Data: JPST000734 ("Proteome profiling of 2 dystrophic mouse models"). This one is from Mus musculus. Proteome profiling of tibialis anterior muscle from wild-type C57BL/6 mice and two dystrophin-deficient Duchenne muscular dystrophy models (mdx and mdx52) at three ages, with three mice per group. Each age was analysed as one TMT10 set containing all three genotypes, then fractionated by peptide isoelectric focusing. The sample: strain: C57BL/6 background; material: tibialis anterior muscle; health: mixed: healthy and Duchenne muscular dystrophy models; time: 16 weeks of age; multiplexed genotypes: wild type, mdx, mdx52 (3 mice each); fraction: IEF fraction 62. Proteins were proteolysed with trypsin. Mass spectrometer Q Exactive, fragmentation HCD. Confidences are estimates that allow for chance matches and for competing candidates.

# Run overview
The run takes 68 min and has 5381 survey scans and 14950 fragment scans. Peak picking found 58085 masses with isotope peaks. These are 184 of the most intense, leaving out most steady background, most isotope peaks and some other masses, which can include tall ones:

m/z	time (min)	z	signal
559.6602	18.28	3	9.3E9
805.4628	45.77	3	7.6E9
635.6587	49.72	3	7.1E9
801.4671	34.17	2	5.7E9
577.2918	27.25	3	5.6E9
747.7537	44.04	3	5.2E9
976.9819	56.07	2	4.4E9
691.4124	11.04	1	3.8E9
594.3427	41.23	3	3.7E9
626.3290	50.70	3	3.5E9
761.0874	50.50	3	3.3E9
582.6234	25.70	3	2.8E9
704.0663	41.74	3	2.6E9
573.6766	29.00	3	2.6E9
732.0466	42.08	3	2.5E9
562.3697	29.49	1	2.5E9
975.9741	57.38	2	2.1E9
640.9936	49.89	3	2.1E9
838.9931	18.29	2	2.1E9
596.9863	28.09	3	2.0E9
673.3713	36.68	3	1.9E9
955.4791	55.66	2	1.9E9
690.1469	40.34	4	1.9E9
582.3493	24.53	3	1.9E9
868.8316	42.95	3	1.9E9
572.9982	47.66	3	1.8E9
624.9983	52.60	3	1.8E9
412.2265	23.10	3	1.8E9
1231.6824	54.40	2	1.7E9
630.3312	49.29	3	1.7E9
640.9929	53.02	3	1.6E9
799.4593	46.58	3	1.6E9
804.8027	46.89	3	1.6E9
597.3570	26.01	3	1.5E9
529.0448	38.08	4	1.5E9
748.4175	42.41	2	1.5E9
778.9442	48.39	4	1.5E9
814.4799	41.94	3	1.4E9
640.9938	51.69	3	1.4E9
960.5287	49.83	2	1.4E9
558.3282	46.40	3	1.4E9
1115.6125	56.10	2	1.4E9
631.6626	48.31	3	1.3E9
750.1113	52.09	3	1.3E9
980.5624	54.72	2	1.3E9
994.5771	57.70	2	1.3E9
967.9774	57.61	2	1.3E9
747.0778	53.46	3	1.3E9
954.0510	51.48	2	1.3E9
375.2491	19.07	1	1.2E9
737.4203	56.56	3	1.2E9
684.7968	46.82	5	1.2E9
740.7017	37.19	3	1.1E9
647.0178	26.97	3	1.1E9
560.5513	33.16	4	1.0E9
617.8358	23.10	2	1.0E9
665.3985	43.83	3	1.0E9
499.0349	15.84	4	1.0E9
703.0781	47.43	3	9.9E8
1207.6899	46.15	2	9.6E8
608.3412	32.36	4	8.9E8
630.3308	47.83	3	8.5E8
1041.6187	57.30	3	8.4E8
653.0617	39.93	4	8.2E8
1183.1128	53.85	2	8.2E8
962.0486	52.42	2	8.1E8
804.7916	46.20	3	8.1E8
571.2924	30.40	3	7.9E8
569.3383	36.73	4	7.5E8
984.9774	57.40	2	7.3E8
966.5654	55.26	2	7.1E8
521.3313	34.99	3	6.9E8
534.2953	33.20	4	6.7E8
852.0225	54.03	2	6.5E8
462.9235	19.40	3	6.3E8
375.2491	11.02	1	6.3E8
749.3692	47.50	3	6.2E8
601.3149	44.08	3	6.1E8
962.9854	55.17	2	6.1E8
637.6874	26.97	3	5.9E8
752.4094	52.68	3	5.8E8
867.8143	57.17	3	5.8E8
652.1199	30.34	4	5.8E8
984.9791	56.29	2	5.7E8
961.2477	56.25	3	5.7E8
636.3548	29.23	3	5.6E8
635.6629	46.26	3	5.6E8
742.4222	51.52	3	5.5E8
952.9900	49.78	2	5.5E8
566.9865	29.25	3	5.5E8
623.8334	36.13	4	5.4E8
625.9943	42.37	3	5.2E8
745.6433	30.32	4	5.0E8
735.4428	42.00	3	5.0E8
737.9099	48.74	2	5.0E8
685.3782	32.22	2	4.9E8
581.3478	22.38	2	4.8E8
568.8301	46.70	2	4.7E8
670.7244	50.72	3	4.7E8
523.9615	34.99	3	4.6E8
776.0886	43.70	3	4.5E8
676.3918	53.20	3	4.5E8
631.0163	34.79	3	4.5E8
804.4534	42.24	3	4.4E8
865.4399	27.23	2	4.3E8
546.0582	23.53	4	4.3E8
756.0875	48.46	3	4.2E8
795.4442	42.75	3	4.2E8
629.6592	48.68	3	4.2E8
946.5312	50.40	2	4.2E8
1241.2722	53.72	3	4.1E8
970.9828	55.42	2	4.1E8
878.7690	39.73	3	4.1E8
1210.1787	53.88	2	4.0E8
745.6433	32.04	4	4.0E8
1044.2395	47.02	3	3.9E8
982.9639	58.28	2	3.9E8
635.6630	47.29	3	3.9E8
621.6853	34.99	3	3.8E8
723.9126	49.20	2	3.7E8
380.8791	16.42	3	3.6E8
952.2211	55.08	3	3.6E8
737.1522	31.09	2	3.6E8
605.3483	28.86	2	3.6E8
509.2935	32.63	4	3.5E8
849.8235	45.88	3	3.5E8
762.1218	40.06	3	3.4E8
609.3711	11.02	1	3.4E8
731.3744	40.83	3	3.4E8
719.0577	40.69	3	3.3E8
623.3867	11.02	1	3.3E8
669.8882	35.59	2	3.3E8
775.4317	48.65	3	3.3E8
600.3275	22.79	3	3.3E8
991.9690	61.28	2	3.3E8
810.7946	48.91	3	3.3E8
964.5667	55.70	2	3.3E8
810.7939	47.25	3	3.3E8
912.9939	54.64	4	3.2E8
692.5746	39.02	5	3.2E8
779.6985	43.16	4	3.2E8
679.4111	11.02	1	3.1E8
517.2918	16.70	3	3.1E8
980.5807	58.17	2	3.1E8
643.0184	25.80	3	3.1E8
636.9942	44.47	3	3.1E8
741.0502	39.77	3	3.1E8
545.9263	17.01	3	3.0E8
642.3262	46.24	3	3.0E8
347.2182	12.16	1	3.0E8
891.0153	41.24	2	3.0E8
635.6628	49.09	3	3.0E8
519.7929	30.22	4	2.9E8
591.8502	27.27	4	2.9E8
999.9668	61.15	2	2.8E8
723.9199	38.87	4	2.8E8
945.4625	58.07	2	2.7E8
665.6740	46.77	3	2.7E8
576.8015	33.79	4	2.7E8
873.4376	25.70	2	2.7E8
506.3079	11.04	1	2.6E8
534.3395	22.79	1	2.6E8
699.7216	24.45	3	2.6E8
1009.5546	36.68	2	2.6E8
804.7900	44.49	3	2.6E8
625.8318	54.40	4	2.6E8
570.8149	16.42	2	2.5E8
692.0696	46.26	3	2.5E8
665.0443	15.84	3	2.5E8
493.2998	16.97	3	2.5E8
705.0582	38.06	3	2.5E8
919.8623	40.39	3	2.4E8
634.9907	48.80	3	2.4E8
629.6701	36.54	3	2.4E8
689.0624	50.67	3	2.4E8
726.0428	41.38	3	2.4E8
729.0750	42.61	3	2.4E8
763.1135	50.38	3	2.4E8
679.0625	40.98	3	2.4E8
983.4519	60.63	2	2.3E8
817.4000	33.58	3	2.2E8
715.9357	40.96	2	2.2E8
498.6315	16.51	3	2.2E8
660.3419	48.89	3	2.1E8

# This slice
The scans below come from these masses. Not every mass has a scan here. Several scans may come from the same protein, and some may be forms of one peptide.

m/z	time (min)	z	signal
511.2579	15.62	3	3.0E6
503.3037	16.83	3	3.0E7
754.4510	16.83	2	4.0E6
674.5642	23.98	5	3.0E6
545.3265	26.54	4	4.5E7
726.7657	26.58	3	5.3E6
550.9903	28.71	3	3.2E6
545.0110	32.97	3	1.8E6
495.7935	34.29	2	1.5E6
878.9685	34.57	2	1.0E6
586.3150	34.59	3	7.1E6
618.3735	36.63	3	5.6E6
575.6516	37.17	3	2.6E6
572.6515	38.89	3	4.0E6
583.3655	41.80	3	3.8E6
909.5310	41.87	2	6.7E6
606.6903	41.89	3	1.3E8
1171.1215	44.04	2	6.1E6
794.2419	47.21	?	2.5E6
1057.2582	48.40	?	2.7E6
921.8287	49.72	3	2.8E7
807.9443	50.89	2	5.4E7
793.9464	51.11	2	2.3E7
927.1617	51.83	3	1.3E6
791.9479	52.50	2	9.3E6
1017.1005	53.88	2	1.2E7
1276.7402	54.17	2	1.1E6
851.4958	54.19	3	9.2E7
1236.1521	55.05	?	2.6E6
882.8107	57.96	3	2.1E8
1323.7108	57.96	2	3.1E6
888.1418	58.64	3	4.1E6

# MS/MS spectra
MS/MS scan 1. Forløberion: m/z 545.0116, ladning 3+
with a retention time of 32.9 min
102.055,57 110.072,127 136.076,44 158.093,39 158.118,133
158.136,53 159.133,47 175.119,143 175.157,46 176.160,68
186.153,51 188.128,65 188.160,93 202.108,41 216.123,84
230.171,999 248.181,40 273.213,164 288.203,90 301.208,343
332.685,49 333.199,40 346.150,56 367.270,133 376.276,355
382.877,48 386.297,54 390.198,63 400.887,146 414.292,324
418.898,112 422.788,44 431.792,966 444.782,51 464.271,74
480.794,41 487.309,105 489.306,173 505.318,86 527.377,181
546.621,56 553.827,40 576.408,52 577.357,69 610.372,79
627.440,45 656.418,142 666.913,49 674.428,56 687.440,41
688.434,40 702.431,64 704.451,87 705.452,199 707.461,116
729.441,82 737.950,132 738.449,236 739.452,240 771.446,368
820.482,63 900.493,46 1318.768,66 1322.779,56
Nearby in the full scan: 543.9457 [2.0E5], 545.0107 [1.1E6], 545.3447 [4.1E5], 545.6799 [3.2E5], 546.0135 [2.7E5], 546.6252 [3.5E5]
Peak assignments:
  230.171 intact tag
  431.792 y3++
  771.446 b5
  376.276 y1
  301.208 b1
  414.292 b2
  527.377 b3
  489.306 y4++
  273.213 a1
  656.418 b4
  367.270 y2++
  487.309 internal-EK[TMT6plex]
  610.372 y6++
  102.055 immonium E
  386.297 a2
  666.913 y7++
  900.493 b6
  422.788 y3-H2O++
  480.794 y4-NH3++
  553.827 y5++
Rank 1: [TMT6plex]-ALLEN[Deamidated]EK[TMT6plex]K[TMT6plex]
Assignment confidence: very high

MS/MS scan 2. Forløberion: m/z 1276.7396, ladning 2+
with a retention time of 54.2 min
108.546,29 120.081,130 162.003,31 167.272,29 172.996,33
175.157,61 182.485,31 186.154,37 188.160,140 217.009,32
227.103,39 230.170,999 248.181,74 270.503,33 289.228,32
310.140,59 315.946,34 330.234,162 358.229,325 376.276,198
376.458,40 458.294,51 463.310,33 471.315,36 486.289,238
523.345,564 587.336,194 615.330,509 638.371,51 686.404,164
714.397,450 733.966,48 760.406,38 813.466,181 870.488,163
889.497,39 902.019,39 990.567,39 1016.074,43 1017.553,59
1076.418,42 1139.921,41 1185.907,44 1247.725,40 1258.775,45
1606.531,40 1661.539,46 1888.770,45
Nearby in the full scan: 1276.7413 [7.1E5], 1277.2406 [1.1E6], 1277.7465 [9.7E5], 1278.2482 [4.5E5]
Peak assignments:
  230.170 intact tag
  523.345 y2
  615.330 b3
  714.397 b4
  358.229 b1
  486.289 b2
  376.276 y1
  587.336 a3
  813.466 b5
  686.404 a4
  870.488 b6
  330.234 a1
  120.081 immonium F
  1017.553 b7
  458.294 a2
  638.371 y3
Rank 1: [TMT6plex]-QQEVVGFLEANK[TMT6plex]IDFK[TMT6plex]
Assignment confidence: very high

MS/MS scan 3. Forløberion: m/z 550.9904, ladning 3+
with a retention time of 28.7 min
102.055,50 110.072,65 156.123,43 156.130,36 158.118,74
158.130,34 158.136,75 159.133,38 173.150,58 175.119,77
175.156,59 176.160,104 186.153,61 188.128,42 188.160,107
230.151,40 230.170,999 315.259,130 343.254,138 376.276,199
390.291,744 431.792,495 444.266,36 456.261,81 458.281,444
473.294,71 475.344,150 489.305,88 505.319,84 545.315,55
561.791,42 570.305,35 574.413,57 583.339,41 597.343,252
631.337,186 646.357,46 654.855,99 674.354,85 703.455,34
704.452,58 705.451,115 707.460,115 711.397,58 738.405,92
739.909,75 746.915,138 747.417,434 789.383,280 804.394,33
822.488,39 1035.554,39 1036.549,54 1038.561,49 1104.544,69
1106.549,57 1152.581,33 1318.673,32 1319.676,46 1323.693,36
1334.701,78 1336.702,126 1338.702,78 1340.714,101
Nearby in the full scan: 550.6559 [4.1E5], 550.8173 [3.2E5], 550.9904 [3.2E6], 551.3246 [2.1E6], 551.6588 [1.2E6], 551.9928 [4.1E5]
Peak assignments: no ion series assigned
Rank 1: unidentified

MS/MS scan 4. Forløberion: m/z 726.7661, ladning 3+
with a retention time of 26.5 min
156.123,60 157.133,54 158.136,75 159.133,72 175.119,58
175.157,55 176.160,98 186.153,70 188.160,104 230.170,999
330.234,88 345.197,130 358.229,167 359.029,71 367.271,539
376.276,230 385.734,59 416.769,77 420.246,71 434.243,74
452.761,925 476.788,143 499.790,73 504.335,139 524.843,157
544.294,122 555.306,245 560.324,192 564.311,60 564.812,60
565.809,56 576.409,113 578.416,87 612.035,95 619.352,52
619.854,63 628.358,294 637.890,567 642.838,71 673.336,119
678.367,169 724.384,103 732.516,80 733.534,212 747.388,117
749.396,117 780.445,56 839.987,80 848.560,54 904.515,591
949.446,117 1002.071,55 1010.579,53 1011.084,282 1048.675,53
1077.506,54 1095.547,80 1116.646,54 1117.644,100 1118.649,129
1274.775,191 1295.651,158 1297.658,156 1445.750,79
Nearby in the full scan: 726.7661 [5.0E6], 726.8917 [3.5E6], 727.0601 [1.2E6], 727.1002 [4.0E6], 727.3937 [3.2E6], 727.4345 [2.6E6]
Peak assignments:
  230.170 intact tag
  452.761 b4++
  904.515 b4
  637.890 y7++
  367.271 y2++
  376.276 y1
  733.534 y2
  560.324 internal-SK[TMT6plex]D
  1274.775 y7
  524.843 y5++
  345.197 b1
  612.035 y10+++
  1445.750 b9
  565.809 b6++
  848.560 y3
  1048.675 y5
Rank 1: [TMT6plex]-DSK[TMT6plex]DPESLDK[TMT6plex]K[TMT6plex]
Assignment confidence: very high

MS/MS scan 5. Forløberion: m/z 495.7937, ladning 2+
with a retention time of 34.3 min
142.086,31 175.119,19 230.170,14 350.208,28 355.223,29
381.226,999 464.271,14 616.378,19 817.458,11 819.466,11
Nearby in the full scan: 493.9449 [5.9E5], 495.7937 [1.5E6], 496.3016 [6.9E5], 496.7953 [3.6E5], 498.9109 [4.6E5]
Peak assignments:
  175.119 y1
  616.378 b4
  230.170 intact tag
Rank 1: [TMT6plex]-VSSLEAR
Assignment confidence: moderate

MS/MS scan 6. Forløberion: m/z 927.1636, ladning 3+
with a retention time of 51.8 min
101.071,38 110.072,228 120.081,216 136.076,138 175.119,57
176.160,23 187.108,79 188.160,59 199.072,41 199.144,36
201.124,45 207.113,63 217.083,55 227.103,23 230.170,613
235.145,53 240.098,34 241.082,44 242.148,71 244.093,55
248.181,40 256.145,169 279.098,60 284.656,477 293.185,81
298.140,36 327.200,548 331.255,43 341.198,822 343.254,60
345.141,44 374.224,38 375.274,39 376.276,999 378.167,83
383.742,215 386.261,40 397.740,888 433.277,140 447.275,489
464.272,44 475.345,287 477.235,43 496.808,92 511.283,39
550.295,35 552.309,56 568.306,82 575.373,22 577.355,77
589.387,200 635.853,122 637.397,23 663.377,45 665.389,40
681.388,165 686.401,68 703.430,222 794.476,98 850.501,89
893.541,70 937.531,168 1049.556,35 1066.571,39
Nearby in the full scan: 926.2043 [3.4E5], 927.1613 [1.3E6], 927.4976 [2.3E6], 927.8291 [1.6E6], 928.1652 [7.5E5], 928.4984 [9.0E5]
Peak assignments:
  376.276 y1
  397.740 b6++
  341.198 b5++
  230.170 intact tag
  447.275 b7++
  284.656 b4++
  475.345 y2
  110.072 immonium H
  703.430 y4
  120.081 immonium F
  589.387 y3
  256.145 b3++
  937.531 y6
  681.388 b5
  136.076 immonium Y
  635.853 b10++
  794.476 b6
  496.808 b8++
  850.501 y5
  378.167 internal-VYD
  568.306 b4
  893.541 b7
  686.401 y4-NH3
  279.098 internal-YD
  217.083 internal-TD
  244.093 internal-DQ
  663.377 b5-H2O
  201.124 internal-VT
  345.141 internal-TDQ
  477.235 internal-VVYD
  199.072 internal-TD-H2O
  511.283 b3
  1066.571 y7
  101.071 immonium Q
  199.144 internal-VV
  1049.556 y7-NH3
  550.295 b4-H2O
Rank 1: [TMT6plex]-GAH[Oxidation]GIIVVYDVTDQESFNNVK[TMT6plex]
Assignment confidence: low

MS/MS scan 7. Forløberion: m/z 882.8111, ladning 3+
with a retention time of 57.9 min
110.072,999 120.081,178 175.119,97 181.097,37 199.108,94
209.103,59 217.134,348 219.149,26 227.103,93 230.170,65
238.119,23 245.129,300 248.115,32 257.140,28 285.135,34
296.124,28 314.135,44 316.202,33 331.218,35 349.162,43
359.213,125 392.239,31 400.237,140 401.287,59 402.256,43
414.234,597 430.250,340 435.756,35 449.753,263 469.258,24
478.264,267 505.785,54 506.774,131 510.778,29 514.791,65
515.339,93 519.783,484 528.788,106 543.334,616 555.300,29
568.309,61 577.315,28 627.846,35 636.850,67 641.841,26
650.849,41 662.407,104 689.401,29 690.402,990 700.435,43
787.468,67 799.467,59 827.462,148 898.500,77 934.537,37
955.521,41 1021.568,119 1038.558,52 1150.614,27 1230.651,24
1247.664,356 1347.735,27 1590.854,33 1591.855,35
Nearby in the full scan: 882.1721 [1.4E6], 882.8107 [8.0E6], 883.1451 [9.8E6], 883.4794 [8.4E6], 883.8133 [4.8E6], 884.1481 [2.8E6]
Peak assignments:
  110.072 immonium H
  690.402 b4
  543.334 b3
  414.234 b5++
  519.783 b8-H2O++
  1247.664 y11
  217.134 internal-PF-CO
  430.250 b2
  245.129 internal-PF
  478.264 b7++
  449.753 b6++
  120.081 immonium F
  827.462 b5
  359.213 b1
  1021.568 y9
  528.788 b8++
  662.407 a4
  175.119 y1
  199.108 internal-TP
  227.103 internal-PE
  515.339 a3
  898.500 b6
  787.468 y7
  230.170 intact tag
  568.309 b9-H2O++
  401.287 y3
  799.467 a5
  209.103 internal-HA
  1038.558 b8-H2O
  314.135 internal-PES
  700.435 y6
  402.256 a2
  955.521 b7
  650.849 b10++
  934.537 y8
  181.097 internal-TP-H2O
  1591.855 y14 M+1
  331.218 a1
  285.135 internal-FH
  1590.854 y14
  257.140 internal-FH-CO
  577.315 b9++
  296.124 internal-PES-H2O
  1150.614 y10
  641.841 b10-H2O++
  469.258 b7-H2O++
Rank 1: [TMT6plex]-EAIFHAGTPFVPESFSGLELLR
Assignment confidence: very high

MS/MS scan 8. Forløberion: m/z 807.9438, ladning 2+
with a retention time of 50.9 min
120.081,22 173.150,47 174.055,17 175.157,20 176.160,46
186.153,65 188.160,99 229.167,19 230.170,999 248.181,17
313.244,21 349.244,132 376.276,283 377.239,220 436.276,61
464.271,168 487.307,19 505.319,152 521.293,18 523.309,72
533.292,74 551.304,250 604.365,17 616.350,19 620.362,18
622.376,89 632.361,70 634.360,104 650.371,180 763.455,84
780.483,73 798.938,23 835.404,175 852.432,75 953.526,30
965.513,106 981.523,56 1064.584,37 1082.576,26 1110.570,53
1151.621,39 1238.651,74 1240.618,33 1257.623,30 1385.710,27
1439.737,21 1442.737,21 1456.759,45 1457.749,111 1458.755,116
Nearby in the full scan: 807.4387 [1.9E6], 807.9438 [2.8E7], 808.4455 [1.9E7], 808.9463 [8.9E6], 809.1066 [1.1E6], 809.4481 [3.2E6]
Peak assignments:
  230.170 intact tag
  376.276 y1
  551.304 b3
  377.239 b1
  650.371 b4
  835.404 y4-NH3
  464.271 b2
  505.319 y2
  349.244 a1
  965.513 y5
  634.360 y3
  622.376 a4
  763.455 b5
  852.432 y4
  533.292 b3-H2O
  1238.651 y8
  523.309 a3
  632.361 b4-H2O
  436.276 a2
  981.523 b6
  1110.570 b7
  1151.621 y7
  1064.584 y6
  953.526 a6
  1082.576 a7
  798.938 p-H2O++
  120.081 immonium F
  616.350 y3-H2O
  487.307 y2-H2O
Rank 1: [TMT6plex]-FSSVLW[Dioxidation]EEK[TMT6plex]
Assignment confidence: high

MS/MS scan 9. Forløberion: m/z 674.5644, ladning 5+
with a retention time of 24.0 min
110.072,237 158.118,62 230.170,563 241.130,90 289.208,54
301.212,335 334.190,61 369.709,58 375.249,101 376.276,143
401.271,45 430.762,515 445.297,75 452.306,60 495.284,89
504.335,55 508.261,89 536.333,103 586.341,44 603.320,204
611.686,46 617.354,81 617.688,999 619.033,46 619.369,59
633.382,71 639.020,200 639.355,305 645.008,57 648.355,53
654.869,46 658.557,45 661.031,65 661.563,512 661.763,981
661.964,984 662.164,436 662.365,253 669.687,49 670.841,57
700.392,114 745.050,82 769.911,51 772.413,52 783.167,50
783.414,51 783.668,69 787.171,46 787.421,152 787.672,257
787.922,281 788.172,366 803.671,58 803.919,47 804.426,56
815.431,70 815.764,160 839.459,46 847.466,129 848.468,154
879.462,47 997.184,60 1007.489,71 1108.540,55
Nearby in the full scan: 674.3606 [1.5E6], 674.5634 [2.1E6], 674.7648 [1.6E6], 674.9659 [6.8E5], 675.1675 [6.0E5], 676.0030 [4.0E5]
Peak assignments:
  661.964 p-CH4SO^5 M+2
  661.763 p-CH4SO^5 M+1
  230.170 intact tag
  430.762 y5++
  661.563 p-CH4SO^5
  662.164 p-CH4SO^5 M+3
  603.320 y8++
  376.276 y1
  495.284 y6++
  745.050 y15+++
  633.382 y3
  504.335 y2
  289.208 a1
  669.687 y13+++
Rank 1: [TMT6plex]-SM[Oxidation]VNTK[TMT6plex]PEK[TMT6plex]AEEDSEEAREQK[TMT6plex] as its M+1 isotope
Assignment confidence: moderate
Other possibilities: [TMT6plex]-SMVNTK[TMT6plex]P[Oxidation]EK[TMT6plex]AEEDSEEAREQK[TMT6plex] as its M+1 isotope, very low

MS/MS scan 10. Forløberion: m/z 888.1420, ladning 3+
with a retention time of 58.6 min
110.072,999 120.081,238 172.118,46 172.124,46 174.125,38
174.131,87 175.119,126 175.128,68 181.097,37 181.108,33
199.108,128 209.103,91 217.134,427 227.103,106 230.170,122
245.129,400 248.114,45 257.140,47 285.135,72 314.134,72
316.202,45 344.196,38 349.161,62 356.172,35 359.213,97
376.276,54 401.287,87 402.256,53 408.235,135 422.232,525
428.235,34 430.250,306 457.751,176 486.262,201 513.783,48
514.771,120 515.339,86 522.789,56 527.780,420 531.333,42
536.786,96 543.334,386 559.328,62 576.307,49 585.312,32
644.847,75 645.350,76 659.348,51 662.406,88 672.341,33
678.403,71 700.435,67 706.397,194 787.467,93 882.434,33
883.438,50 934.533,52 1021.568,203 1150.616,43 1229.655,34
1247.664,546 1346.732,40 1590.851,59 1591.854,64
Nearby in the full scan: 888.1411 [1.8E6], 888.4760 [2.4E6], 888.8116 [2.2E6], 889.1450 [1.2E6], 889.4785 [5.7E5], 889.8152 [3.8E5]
Peak assignments: no ion series assigned
Rank 1: no peptide assigned

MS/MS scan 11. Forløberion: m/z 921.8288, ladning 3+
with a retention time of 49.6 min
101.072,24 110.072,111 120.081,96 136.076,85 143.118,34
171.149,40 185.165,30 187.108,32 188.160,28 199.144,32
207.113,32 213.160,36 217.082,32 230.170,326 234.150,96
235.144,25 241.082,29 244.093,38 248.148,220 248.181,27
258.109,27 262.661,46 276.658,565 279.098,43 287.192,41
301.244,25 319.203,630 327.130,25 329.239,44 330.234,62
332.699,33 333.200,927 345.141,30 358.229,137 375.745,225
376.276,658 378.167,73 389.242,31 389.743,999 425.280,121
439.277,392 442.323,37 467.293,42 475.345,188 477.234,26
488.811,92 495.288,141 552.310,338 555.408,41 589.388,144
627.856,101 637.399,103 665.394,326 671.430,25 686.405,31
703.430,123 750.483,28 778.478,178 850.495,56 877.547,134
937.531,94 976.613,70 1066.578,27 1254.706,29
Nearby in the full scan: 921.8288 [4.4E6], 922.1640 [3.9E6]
Peak assignments:
  389.743 b6++
  333.200 b5++
  376.276 y1
  276.658 b4++
  439.277 b7++
  552.310 b4
  230.170 intact tag
  665.394 b5
  248.148 b3++
  475.345 y2
  778.478 b6
  589.388 y3
  495.288 b3
  358.229 b2
  877.547 b7
  703.430 y4
  110.072 immonium H
  637.399 a5
  627.856 b10++
  120.081 immonium F
  937.531 y6
  488.811 b8++
  136.076 immonium Y
  378.167 internal-VYD
  976.613 b8
  330.234 a2
  850.495 y5
  279.098 internal-YD
  467.293 a3
  287.192 b1
  171.149 internal-VV-CO
  244.093 internal-DQ
  213.160 internal-IV
  217.082 internal-TD
  199.144 internal-VV
  686.405 y4-NH3
  185.165 internal-IV-CO
  345.141 internal-TDQ
  1254.706 b10
  750.483 a6
  258.109 internal-QE
  1066.578 y7
  477.234 internal-VVYD
  327.130 internal-TDQ-H2O
  101.072 immonium Q
Rank 1: [TMT6plex]-GAHGIIVVYDVTDQESFNNVK[TMT6plex]
Assignment confidence: very high

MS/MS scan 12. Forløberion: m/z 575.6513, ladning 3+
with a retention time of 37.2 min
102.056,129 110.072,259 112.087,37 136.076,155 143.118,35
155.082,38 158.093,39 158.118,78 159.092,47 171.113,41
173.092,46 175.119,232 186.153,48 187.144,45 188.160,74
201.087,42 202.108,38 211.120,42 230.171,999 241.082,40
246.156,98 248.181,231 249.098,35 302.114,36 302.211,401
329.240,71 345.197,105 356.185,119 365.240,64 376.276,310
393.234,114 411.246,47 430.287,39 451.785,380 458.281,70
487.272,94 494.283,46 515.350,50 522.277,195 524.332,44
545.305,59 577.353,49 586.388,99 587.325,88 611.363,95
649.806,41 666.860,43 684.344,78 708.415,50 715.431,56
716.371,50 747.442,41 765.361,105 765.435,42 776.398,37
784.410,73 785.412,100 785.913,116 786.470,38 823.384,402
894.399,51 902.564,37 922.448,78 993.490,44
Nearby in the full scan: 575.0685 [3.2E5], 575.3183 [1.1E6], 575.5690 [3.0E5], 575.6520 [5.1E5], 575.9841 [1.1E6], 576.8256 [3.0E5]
Peak assignments:
  230.171 intact tag
  823.384 b4
  302.211 y3++
  451.785 y6++
  376.276 y1
  522.277 b2
  136.076 immonium Y
  102.056 immonium E
  393.234 b1
  586.388 y3-NH3
  922.448 b5
  365.240 a1
  715.431 y4-NH3
  515.350 y2-NH3
  159.092 immonium W
  494.283 a2
  993.490 b6
  666.860 y9++
  786.470 y5-NH3
  902.564 y6
  112.087 immonium R-NH3
Rank 1: [TMT6plex]-YEWDVAEARK[TMT6plex]
Assignment confidence: very high

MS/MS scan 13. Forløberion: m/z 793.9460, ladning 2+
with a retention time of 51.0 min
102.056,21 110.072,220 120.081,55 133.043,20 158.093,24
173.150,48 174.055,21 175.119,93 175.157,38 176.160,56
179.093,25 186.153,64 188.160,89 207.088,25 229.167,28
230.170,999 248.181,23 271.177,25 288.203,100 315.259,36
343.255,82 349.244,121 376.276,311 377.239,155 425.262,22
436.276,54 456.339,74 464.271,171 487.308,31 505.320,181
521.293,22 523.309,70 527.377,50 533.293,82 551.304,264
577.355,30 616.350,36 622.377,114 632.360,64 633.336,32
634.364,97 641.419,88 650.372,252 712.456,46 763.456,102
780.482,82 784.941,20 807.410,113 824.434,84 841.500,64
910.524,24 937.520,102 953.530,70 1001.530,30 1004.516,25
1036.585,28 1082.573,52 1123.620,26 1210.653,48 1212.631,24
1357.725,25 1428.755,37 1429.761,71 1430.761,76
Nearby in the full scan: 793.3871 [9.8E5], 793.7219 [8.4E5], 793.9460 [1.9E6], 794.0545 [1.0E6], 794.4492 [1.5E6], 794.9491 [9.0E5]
Against scan 8, this peptide measures about 28.00 Da lighter. Shared peaks include that scan's b1, b2, b3, b4, b5, y1, y2 and y3. Shifted by that mass: that scan's b6 to 953.530, b7 to 1082.573, y4 to 824.434, y5 to 937.520, y6 to 1036.585.
Peak assignments:
  230.170 intact tag
  376.276 y1
  551.304 b3
  650.372 b4
  505.320 y2
  464.271 b2
  377.239 b1
  349.244 a1
  622.377 a4
  807.410 y4-NH3
  763.456 b5
  937.520 y5
  634.364 y3
  824.434 y4
  533.293 b3-H2O
  523.309 a3
  953.530 b6
  632.360 b4-H2O
  120.081 immonium F
  436.276 a2
  1082.573 b7
  1210.653 y8
  616.350 y3-H2O
  487.308 y2-H2O
  1036.585 y6
  1123.620 y7
  102.056 immonium E
  784.941 p-H2O++
Rank 1: [TMT6plex]-FSSVLW[Trp->Kynurenin]EEK[TMT6plex]
Assignment confidence: high

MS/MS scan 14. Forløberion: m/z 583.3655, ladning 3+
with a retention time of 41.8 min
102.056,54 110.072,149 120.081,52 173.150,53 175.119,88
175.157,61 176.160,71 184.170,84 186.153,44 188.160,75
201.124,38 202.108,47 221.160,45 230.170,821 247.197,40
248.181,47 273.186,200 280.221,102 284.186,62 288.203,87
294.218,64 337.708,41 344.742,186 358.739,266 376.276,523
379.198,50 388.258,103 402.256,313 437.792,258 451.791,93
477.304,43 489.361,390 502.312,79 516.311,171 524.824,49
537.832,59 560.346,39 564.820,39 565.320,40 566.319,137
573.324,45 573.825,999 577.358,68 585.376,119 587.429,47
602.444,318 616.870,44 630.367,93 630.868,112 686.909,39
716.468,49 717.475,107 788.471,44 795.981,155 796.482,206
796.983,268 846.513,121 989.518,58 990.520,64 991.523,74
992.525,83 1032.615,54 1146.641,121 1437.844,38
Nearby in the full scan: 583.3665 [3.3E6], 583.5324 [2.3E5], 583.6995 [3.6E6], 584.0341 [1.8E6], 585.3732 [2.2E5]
Peak assignments:
  573.825 b6++
  230.170 intact tag
  376.276 y1
  489.361 y2
  602.444 y3
  402.256 b3++
  358.739 b2++
  516.311 b5++
  846.513 y5
  1146.641 b6
  630.868 b7++ M+1
  717.475 y4
  451.791 b4++
  630.367 b7++
  577.358 p-H2O+++
  294.218 b1++
  102.056 immonium E
  1032.615 y7
  716.468 b2
  587.429 b1
  565.320 b6-H2O++ M+1
  564.820 b6-H2O++
  686.909 b8++
Rank 1: [TMT6plex]-K[TMT6plex]Q[Deamidated]SVEDILK[TMT6plex]
Assignment confidence: very high

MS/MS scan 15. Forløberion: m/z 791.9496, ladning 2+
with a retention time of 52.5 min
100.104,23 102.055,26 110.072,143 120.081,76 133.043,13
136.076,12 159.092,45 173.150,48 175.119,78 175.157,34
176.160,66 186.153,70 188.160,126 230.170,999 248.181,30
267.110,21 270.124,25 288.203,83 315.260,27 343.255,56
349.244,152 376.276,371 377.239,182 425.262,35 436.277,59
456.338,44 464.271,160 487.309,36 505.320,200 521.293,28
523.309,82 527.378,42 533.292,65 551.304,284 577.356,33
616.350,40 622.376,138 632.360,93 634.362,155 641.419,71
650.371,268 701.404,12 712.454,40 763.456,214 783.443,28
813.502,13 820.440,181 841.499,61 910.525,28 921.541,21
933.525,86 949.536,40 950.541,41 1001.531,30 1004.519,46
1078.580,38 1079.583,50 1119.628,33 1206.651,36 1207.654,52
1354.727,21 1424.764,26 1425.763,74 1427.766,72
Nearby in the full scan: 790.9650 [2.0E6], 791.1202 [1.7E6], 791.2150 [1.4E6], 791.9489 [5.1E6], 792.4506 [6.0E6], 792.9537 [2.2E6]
Compared with scan 13, the neutral mass is about 3.99 Da lighter. Recurring here: that scan's b1, b2, b3, b4, b5, y1, y2 and y3. Moved by the same mass: scan 13's b6 to 949.536, b7 to 1078.580, y4 to 820.440, y5 to 933.525, y7 to 1119.628.
Peak assignments:
  230.170 intact tag
  376.276 y1
  551.304 b3
  650.371 b4
  763.456 b5
  505.320 y2
  377.239 b1
  820.440 y4
  464.271 b2
  634.362 y3
  349.244 a1
  622.376 a4
  632.360 b4-H2O
  933.525 y5
  523.309 a3
  120.081 immonium F
  533.292 b3-H2O
  436.277 a2
  1207.654 y8 M+1
  1079.583 b7 M+1
  159.092 immonium W
  950.541 b6 M+1
  949.536 b6
  616.350 y3-H2O
  1078.580 b7
  1206.651 y8
  487.309 y2-H2O
  1119.628 y7
  783.443 p-NH3++
  102.055 immonium E
  921.541 a6
Rank 1: [TMT6plex]-FSSVLWEEK[TMT6plex]
Assignment confidence: very high

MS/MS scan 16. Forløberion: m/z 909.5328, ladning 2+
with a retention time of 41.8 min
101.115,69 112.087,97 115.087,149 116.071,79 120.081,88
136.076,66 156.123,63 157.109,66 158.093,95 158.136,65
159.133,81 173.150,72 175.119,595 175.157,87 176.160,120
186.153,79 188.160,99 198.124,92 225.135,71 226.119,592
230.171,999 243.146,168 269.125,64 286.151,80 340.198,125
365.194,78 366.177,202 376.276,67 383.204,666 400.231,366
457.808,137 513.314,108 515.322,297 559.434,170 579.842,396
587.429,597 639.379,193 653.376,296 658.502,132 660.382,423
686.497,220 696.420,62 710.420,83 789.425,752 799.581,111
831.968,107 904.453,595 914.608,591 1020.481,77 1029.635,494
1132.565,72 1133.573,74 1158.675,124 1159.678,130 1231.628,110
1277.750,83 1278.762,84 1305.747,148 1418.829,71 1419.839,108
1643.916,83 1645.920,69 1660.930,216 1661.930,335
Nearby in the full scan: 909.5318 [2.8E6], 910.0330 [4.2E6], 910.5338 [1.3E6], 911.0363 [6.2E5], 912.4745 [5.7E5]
Peak assignments:
  230.171 intact tag
  789.425 y6
  383.204 y3-NH3
  587.429 b1
  175.119 y1
  904.453 y7
  226.119 internal-PQ
  914.608 b4
  1029.635 b5
  660.382 y5
  579.842 b6++
  400.231 y3
  515.322 b5++
  653.376 b7++
  686.497 b2
  559.434 a1
  1305.747 b7
  658.502 a2
  1159.678 b6 M+1
  1158.675 b6
  799.581 b3
  1231.628 y10
  513.314 y4
  1419.839 b8 M+1
  112.087 immonium R-NH3
  158.093 y1-NH3
  198.124 internal-PQ-CO
  120.081 immonium F
  1278.762 a7 M+1
  1277.750 a7
  286.151 y2-NH3
  1133.573 y9 M+1
  1132.565 y9
  1418.829 b8
  157.109 y1-H2O
Rank 1: [TMT6plex]-K[TMT6plex]VIDDEFLPQR
Assignment confidence: very high

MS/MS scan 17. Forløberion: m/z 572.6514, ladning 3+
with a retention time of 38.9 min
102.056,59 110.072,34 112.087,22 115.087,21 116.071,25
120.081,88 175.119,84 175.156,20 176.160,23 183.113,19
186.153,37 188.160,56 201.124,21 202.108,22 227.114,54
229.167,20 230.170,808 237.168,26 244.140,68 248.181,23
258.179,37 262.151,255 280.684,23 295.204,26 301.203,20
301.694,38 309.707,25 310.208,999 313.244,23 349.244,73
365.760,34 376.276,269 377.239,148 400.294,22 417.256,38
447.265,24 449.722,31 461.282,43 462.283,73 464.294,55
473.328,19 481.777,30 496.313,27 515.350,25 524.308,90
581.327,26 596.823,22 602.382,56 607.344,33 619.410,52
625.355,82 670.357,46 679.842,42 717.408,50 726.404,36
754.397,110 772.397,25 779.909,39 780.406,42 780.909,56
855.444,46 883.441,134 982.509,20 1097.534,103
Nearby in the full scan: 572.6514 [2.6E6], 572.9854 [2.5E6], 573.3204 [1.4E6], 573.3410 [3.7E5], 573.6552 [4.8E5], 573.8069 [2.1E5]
Peak assignments:
  310.208 y3++
  230.170 intact tag
  376.276 y1
  377.239 b1
  883.441 b5
  754.397 b4
  1097.534 b7
  524.308 b2
  120.081 immonium F
  625.355 b3
  349.244 a1
  244.140 internal-SR
  102.056 immonium E
  602.382 y3-NH3
  619.410 y3
  717.408 y4-NH3
  670.357 y9++
  855.444 a5
  417.256 y5++
  301.694 y3-NH3++
  258.179 y2-NH3++
  726.404 a4
  607.344 b3-H2O
  481.777 y6++
  496.313 a2
  515.350 y2-NH3
  112.087 immonium R-NH3
  596.823 y8++
  301.203 y3-H2O++
  982.509 b6
Rank 1: [TMT6plex]-FFTEEVDSRK[TMT6plex]
Assignment confidence: very high

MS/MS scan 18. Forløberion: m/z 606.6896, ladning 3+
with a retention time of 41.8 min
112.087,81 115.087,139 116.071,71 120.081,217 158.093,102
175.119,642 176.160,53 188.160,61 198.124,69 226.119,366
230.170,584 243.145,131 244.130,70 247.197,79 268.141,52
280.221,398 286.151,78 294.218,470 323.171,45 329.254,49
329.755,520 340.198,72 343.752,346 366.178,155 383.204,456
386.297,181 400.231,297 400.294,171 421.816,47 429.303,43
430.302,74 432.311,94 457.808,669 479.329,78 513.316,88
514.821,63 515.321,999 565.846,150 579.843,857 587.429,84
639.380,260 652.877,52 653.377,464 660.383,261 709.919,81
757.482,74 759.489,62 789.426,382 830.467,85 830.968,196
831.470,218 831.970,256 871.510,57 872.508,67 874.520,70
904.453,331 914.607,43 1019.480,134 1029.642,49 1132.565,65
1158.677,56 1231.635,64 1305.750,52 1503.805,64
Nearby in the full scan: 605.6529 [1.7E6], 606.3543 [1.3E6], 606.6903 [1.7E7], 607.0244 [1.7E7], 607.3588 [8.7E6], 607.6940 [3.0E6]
Same neutral mass as scan 16, in a different charge state and at about the same time. Recurring here: that scan's y1, y3, y4, y5, y6, y7, y9 and y10.
Peak assignments:
  515.321 b5++
  579.843 b6++
  457.808 b4++
  175.119 y1
  230.170 intact tag
  294.218 b1++
  653.377 b7++
  383.204 y3-NH3
  789.426 y6
  226.119 internal-PQ
  343.752 b2++
  904.453 y7
  400.231 y3
  660.383 y5
  120.081 immonium F
  400.294 b3++
  1019.480 y8
  158.093 y1-NH3
  513.316 y4
  587.429 b1
  709.919 b8++
  112.087 immonium R-NH3
  286.151 y2-NH3
  198.124 internal-PQ-CO
  1132.565 y9
  1231.635 y10
  1158.677 b6
  1305.750 b7
  1029.642 b5
  914.607 b4
Rank 1: [TMT6plex]-K[TMT6plex]VIDDEFLPQR
Assignment confidence: very high

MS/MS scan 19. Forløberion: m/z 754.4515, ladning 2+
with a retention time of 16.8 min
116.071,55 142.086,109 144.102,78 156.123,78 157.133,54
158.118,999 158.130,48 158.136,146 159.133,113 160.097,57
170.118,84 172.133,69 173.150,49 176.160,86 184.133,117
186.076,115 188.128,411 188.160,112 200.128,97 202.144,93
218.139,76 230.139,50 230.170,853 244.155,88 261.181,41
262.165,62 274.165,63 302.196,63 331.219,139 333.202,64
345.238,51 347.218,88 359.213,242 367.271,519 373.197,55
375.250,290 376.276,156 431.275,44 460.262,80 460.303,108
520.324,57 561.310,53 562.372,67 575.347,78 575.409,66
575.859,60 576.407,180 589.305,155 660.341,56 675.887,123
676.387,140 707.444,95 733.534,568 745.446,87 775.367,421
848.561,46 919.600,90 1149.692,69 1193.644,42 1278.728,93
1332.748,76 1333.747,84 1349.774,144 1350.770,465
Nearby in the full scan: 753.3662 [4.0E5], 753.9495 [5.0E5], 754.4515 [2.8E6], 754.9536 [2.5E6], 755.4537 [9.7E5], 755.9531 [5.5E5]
Peak assignments:
  230.170 intact tag
  733.534 y2
  775.367 b5
  359.213 b1
  376.276 y1
  589.305 b3
  331.219 a1
  460.303 y4++
  919.600 y4
  745.446 p-H2O++
  460.262 b2
  575.347 y6++
  1149.692 y6
  660.341 b4
  561.310 a3
  848.561 y3
Rank 1: [TMT6plex]-ETEADK[TMT6plex]K[TMT6plex]
Assignment confidence: very high

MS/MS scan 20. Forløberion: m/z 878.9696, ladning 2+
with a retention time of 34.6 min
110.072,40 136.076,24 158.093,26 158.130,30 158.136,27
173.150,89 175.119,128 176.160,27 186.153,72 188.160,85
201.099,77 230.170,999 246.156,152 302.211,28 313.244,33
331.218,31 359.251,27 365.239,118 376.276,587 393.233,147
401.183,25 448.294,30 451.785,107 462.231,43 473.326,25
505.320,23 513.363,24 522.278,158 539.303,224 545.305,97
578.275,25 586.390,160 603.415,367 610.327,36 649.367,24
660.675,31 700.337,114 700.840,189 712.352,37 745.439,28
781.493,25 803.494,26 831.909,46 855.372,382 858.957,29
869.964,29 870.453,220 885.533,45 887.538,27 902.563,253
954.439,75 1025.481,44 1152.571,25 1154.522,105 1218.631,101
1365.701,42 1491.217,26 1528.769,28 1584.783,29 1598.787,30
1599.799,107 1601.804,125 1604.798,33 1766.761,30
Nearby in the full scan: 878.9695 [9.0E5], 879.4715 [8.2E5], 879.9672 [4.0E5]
Compared with scan 12, the neutral mass is about 31.99 Da heavier. The peaks in common include scan 12's b1, b2, y1, y6 and y6++. Moved by the same mass: scan 12's b4 to 855.372, b5 to 954.439, b6 to 1025.481.
Peak assignments:
  230.170 intact tag
  376.276 y1
  855.372 b4
  603.415 y3
  902.563 y6
  870.453 p-NH3++
  586.390 y3-NH3
  522.278 b2
  393.233 b1
  365.239 a1
  451.785 y6++
  1154.522 b7
  1218.631 y8-NH3
  954.439 b5
  885.533 y6-NH3
  1025.481 b6
  712.352 a3
  869.964 p-H2O++
  359.251 y1-NH3
  803.494 y5
  136.076 immonium Y
Rank 1: [TMT6plex]-YEW[Dioxidation]DVAEARK[TMT6plex]
Assignment confidence: high

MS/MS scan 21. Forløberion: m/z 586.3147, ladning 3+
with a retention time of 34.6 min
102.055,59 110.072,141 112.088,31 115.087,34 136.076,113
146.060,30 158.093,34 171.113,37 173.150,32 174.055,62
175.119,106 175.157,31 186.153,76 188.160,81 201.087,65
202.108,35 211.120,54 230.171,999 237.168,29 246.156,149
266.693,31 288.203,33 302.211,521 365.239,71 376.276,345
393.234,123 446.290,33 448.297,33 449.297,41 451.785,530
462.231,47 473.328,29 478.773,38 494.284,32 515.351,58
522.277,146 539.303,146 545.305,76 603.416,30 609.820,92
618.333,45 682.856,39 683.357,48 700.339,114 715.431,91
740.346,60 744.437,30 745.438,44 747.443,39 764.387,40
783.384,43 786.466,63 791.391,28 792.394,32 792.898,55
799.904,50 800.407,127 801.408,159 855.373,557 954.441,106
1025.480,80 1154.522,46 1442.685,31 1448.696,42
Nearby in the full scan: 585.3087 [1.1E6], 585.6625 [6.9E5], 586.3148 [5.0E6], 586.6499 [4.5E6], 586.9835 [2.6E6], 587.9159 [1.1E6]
Same neutral mass as scan 20, in a different charge state and at about the same time. The peaks in common include scan 20's b2, b4, b5, b6, b7, y1, y3 and y6++.
Peak assignments:
  230.171 intact tag
  855.373 b4
  451.785 y6++
  302.211 y3++
  376.276 y1
  522.277 b2
  393.234 b1
  136.076 immonium Y
  954.441 b5
  609.820 y8-NH3++
  715.431 y4-NH3
  1025.480 b6
  365.239 a1
  201.087 internal-AE
  786.466 y5-NH3
  740.346 b3
  102.055 immonium E
  515.351 y2-NH3
  683.357 y9++ M+1
  1154.522 b7
  618.333 y8++
  682.856 y9++
  171.113 internal-VA
  494.284 a2
  112.088 immonium R-NH3
  266.693 y2++
  603.416 y3
Rank 1: [TMT6plex]-YEW[Dioxidation]DVAEARK[TMT6plex]
Assignment confidence: high

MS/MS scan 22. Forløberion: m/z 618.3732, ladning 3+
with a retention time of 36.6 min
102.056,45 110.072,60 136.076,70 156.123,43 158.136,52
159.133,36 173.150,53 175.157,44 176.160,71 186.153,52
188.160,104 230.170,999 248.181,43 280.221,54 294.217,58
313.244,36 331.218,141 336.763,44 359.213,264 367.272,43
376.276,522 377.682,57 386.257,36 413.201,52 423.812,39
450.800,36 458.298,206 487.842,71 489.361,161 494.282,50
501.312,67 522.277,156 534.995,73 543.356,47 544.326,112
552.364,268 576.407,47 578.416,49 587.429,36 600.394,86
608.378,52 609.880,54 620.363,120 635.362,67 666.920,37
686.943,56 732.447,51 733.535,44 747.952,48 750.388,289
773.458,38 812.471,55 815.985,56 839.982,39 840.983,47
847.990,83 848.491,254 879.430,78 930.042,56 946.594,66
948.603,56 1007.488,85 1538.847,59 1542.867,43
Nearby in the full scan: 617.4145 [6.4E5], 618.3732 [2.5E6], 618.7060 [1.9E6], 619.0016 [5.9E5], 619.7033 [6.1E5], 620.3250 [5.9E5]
Peak assignments:
  230.170 intact tag
  376.276 y1
  750.388 b4
  552.364 y5++
  359.213 b1
  522.277 b2
  331.218 a1
  1007.488 b6
  879.430 b5
  487.842 y4++
  136.076 immonium Y
  635.362 b3
  609.880 y6++
  494.282 a2
  747.952 y8++
  543.356 y5-H2O++
  102.056 immonium E
  733.535 y2
  367.272 y2++
  423.812 y3++
Rank 1: [TMT6plex]-EYLDEQIK[TMT6plex]K[TMT6plex]
Assignment confidence: very high

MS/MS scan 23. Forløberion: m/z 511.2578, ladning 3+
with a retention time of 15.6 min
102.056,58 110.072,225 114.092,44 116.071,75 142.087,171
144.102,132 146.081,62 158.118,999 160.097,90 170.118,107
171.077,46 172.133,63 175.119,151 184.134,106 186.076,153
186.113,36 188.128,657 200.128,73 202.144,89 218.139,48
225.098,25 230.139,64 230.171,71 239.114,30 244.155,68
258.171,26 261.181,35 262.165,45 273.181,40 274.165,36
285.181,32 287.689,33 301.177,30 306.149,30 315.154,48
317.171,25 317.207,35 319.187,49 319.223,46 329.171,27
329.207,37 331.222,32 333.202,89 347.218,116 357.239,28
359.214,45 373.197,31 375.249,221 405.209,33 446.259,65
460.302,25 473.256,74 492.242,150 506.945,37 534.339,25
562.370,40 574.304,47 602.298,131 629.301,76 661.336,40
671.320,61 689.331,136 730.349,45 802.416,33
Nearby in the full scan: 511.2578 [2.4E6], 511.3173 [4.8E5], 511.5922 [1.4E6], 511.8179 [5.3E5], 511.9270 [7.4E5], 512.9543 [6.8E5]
Peak assignments:
  110.072 immonium H
  175.119 y1
  492.242 y4
  689.331 b4
  602.298 b3
  629.301 y5
  473.256 b2
  230.171 intact tag
  671.320 b4-H2O
  102.056 immonium E
  315.154 y5++
  574.304 a3
  730.349 y6
  359.214 b1
  661.336 a4
  405.209 y3
  802.416 b5
  331.222 a1
  306.149 y5-H2O++
Rank 1: [TMT6plex]-ENESLTHSTER
Assignment confidence: very high

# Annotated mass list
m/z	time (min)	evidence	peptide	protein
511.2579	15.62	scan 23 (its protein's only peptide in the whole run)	[TMT6plex]-ENESLTHSTER	Palld (rests on one peptide)
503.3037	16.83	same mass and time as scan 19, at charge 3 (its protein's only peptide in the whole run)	[TMT6plex]-ETEADK[TMT6plex]K[TMT6plex]	Mrpl46 (rests on one peptide)
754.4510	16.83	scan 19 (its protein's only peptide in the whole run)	[TMT6plex]-ETEADK[TMT6plex]K[TMT6plex]	Mrpl46 (rests on one peptide)
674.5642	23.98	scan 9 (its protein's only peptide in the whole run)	[TMT6plex]-SM[Oxidation]VNTK[TMT6plex]PEK[TMT6plex]AEEDSEEAREQK[TMT6plex] as its M+1 isotope (uncertain)	Cdc37, if the peptide is right (rests on one peptide)
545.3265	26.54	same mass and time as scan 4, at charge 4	[TMT6plex]-DSK[TMT6plex]DPESLDK[TMT6plex]K[TMT6plex]	Map4
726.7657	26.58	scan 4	[TMT6plex]-DSK[TMT6plex]DPESLDK[TMT6plex]K[TMT6plex]	Map4
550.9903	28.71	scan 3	unknown	-
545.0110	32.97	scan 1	[TMT6plex]-ALLEN[Deamidated]EK[TMT6plex]K[TMT6plex]	Msn
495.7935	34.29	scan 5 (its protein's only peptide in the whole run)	[TMT6plex]-VSSLEAR (uncertain)	Cwf19l1, if the peptide is right (rests on one peptide)
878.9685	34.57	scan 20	[TMT6plex]-YEW[Dioxidation]DVAEARK[TMT6plex]	Eef2
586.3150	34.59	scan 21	[TMT6plex]-YEW[Dioxidation]DVAEARK[TMT6plex]	Eef2
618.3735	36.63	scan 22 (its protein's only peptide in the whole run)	[TMT6plex]-EYLDEQIK[TMT6plex]K[TMT6plex]	Kif13a (rests on one peptide)
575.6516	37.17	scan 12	[TMT6plex]-YEWDVAEARK[TMT6plex]	Eef2
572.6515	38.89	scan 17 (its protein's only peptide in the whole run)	[TMT6plex]-FFTEEVDSRK[TMT6plex]	Acad9 (rests on one peptide)
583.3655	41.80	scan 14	[TMT6plex]-K[TMT6plex]Q[Deamidated]SVEDILK[TMT6plex]	Pgm1
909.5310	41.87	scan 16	[TMT6plex]-K[TMT6plex]VIDDEFLPQR	Map4
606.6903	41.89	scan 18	[TMT6plex]-K[TMT6plex]VIDDEFLPQR	Map4
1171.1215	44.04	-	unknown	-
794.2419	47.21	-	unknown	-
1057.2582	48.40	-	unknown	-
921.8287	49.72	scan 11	[TMT6plex]-GAHGIIVVYDVTDQESFNNVK[TMT6plex]	Rab1a
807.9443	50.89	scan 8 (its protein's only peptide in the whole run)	[TMT6plex]-FSSVLW[Dioxidation]EEK[TMT6plex]	Dhrs4 (rests on one peptide)
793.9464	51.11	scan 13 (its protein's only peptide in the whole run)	[TMT6plex]-FSSVLW[Trp->Kynurenin]EEK[TMT6plex]	Dhrs4 (rests on one peptide)
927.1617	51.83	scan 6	[TMT6plex]-GAH[Oxidation]GIIVVYDVTDQESFNNVK[TMT6plex] (only a guess)	Rab1a, if the peptide is right
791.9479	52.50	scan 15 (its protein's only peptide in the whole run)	[TMT6plex]-FSSVLWEEK[TMT6plex]	Dhrs4 (rests on one peptide)
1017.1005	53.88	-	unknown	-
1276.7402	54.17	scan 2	[TMT6plex]-QQEVVGFLEANK[TMT6plex]IDFK[TMT6plex]	Sh3bgr
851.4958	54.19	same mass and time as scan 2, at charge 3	[TMT6plex]-QQEVVGFLEANK[TMT6plex]IDFK[TMT6plex]	Sh3bgr
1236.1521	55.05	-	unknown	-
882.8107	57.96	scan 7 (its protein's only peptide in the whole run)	[TMT6plex]-EAIFHAGTPFVPESFSGLELLR	Myoz3 (rests on one peptide)
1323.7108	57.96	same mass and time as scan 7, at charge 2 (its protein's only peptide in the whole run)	[TMT6plex]-EAIFHAGTPFVPESFSGLELLR	Myoz3 (rests on one peptide)
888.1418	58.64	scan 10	unknown	-

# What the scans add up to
- Scans 4, 16 and 18: 2 peptides of Microtubule-associated protein (Map4, A0A0G2JFH2). These scans cover residues 107-117 and 960-970 of its 1441 residues.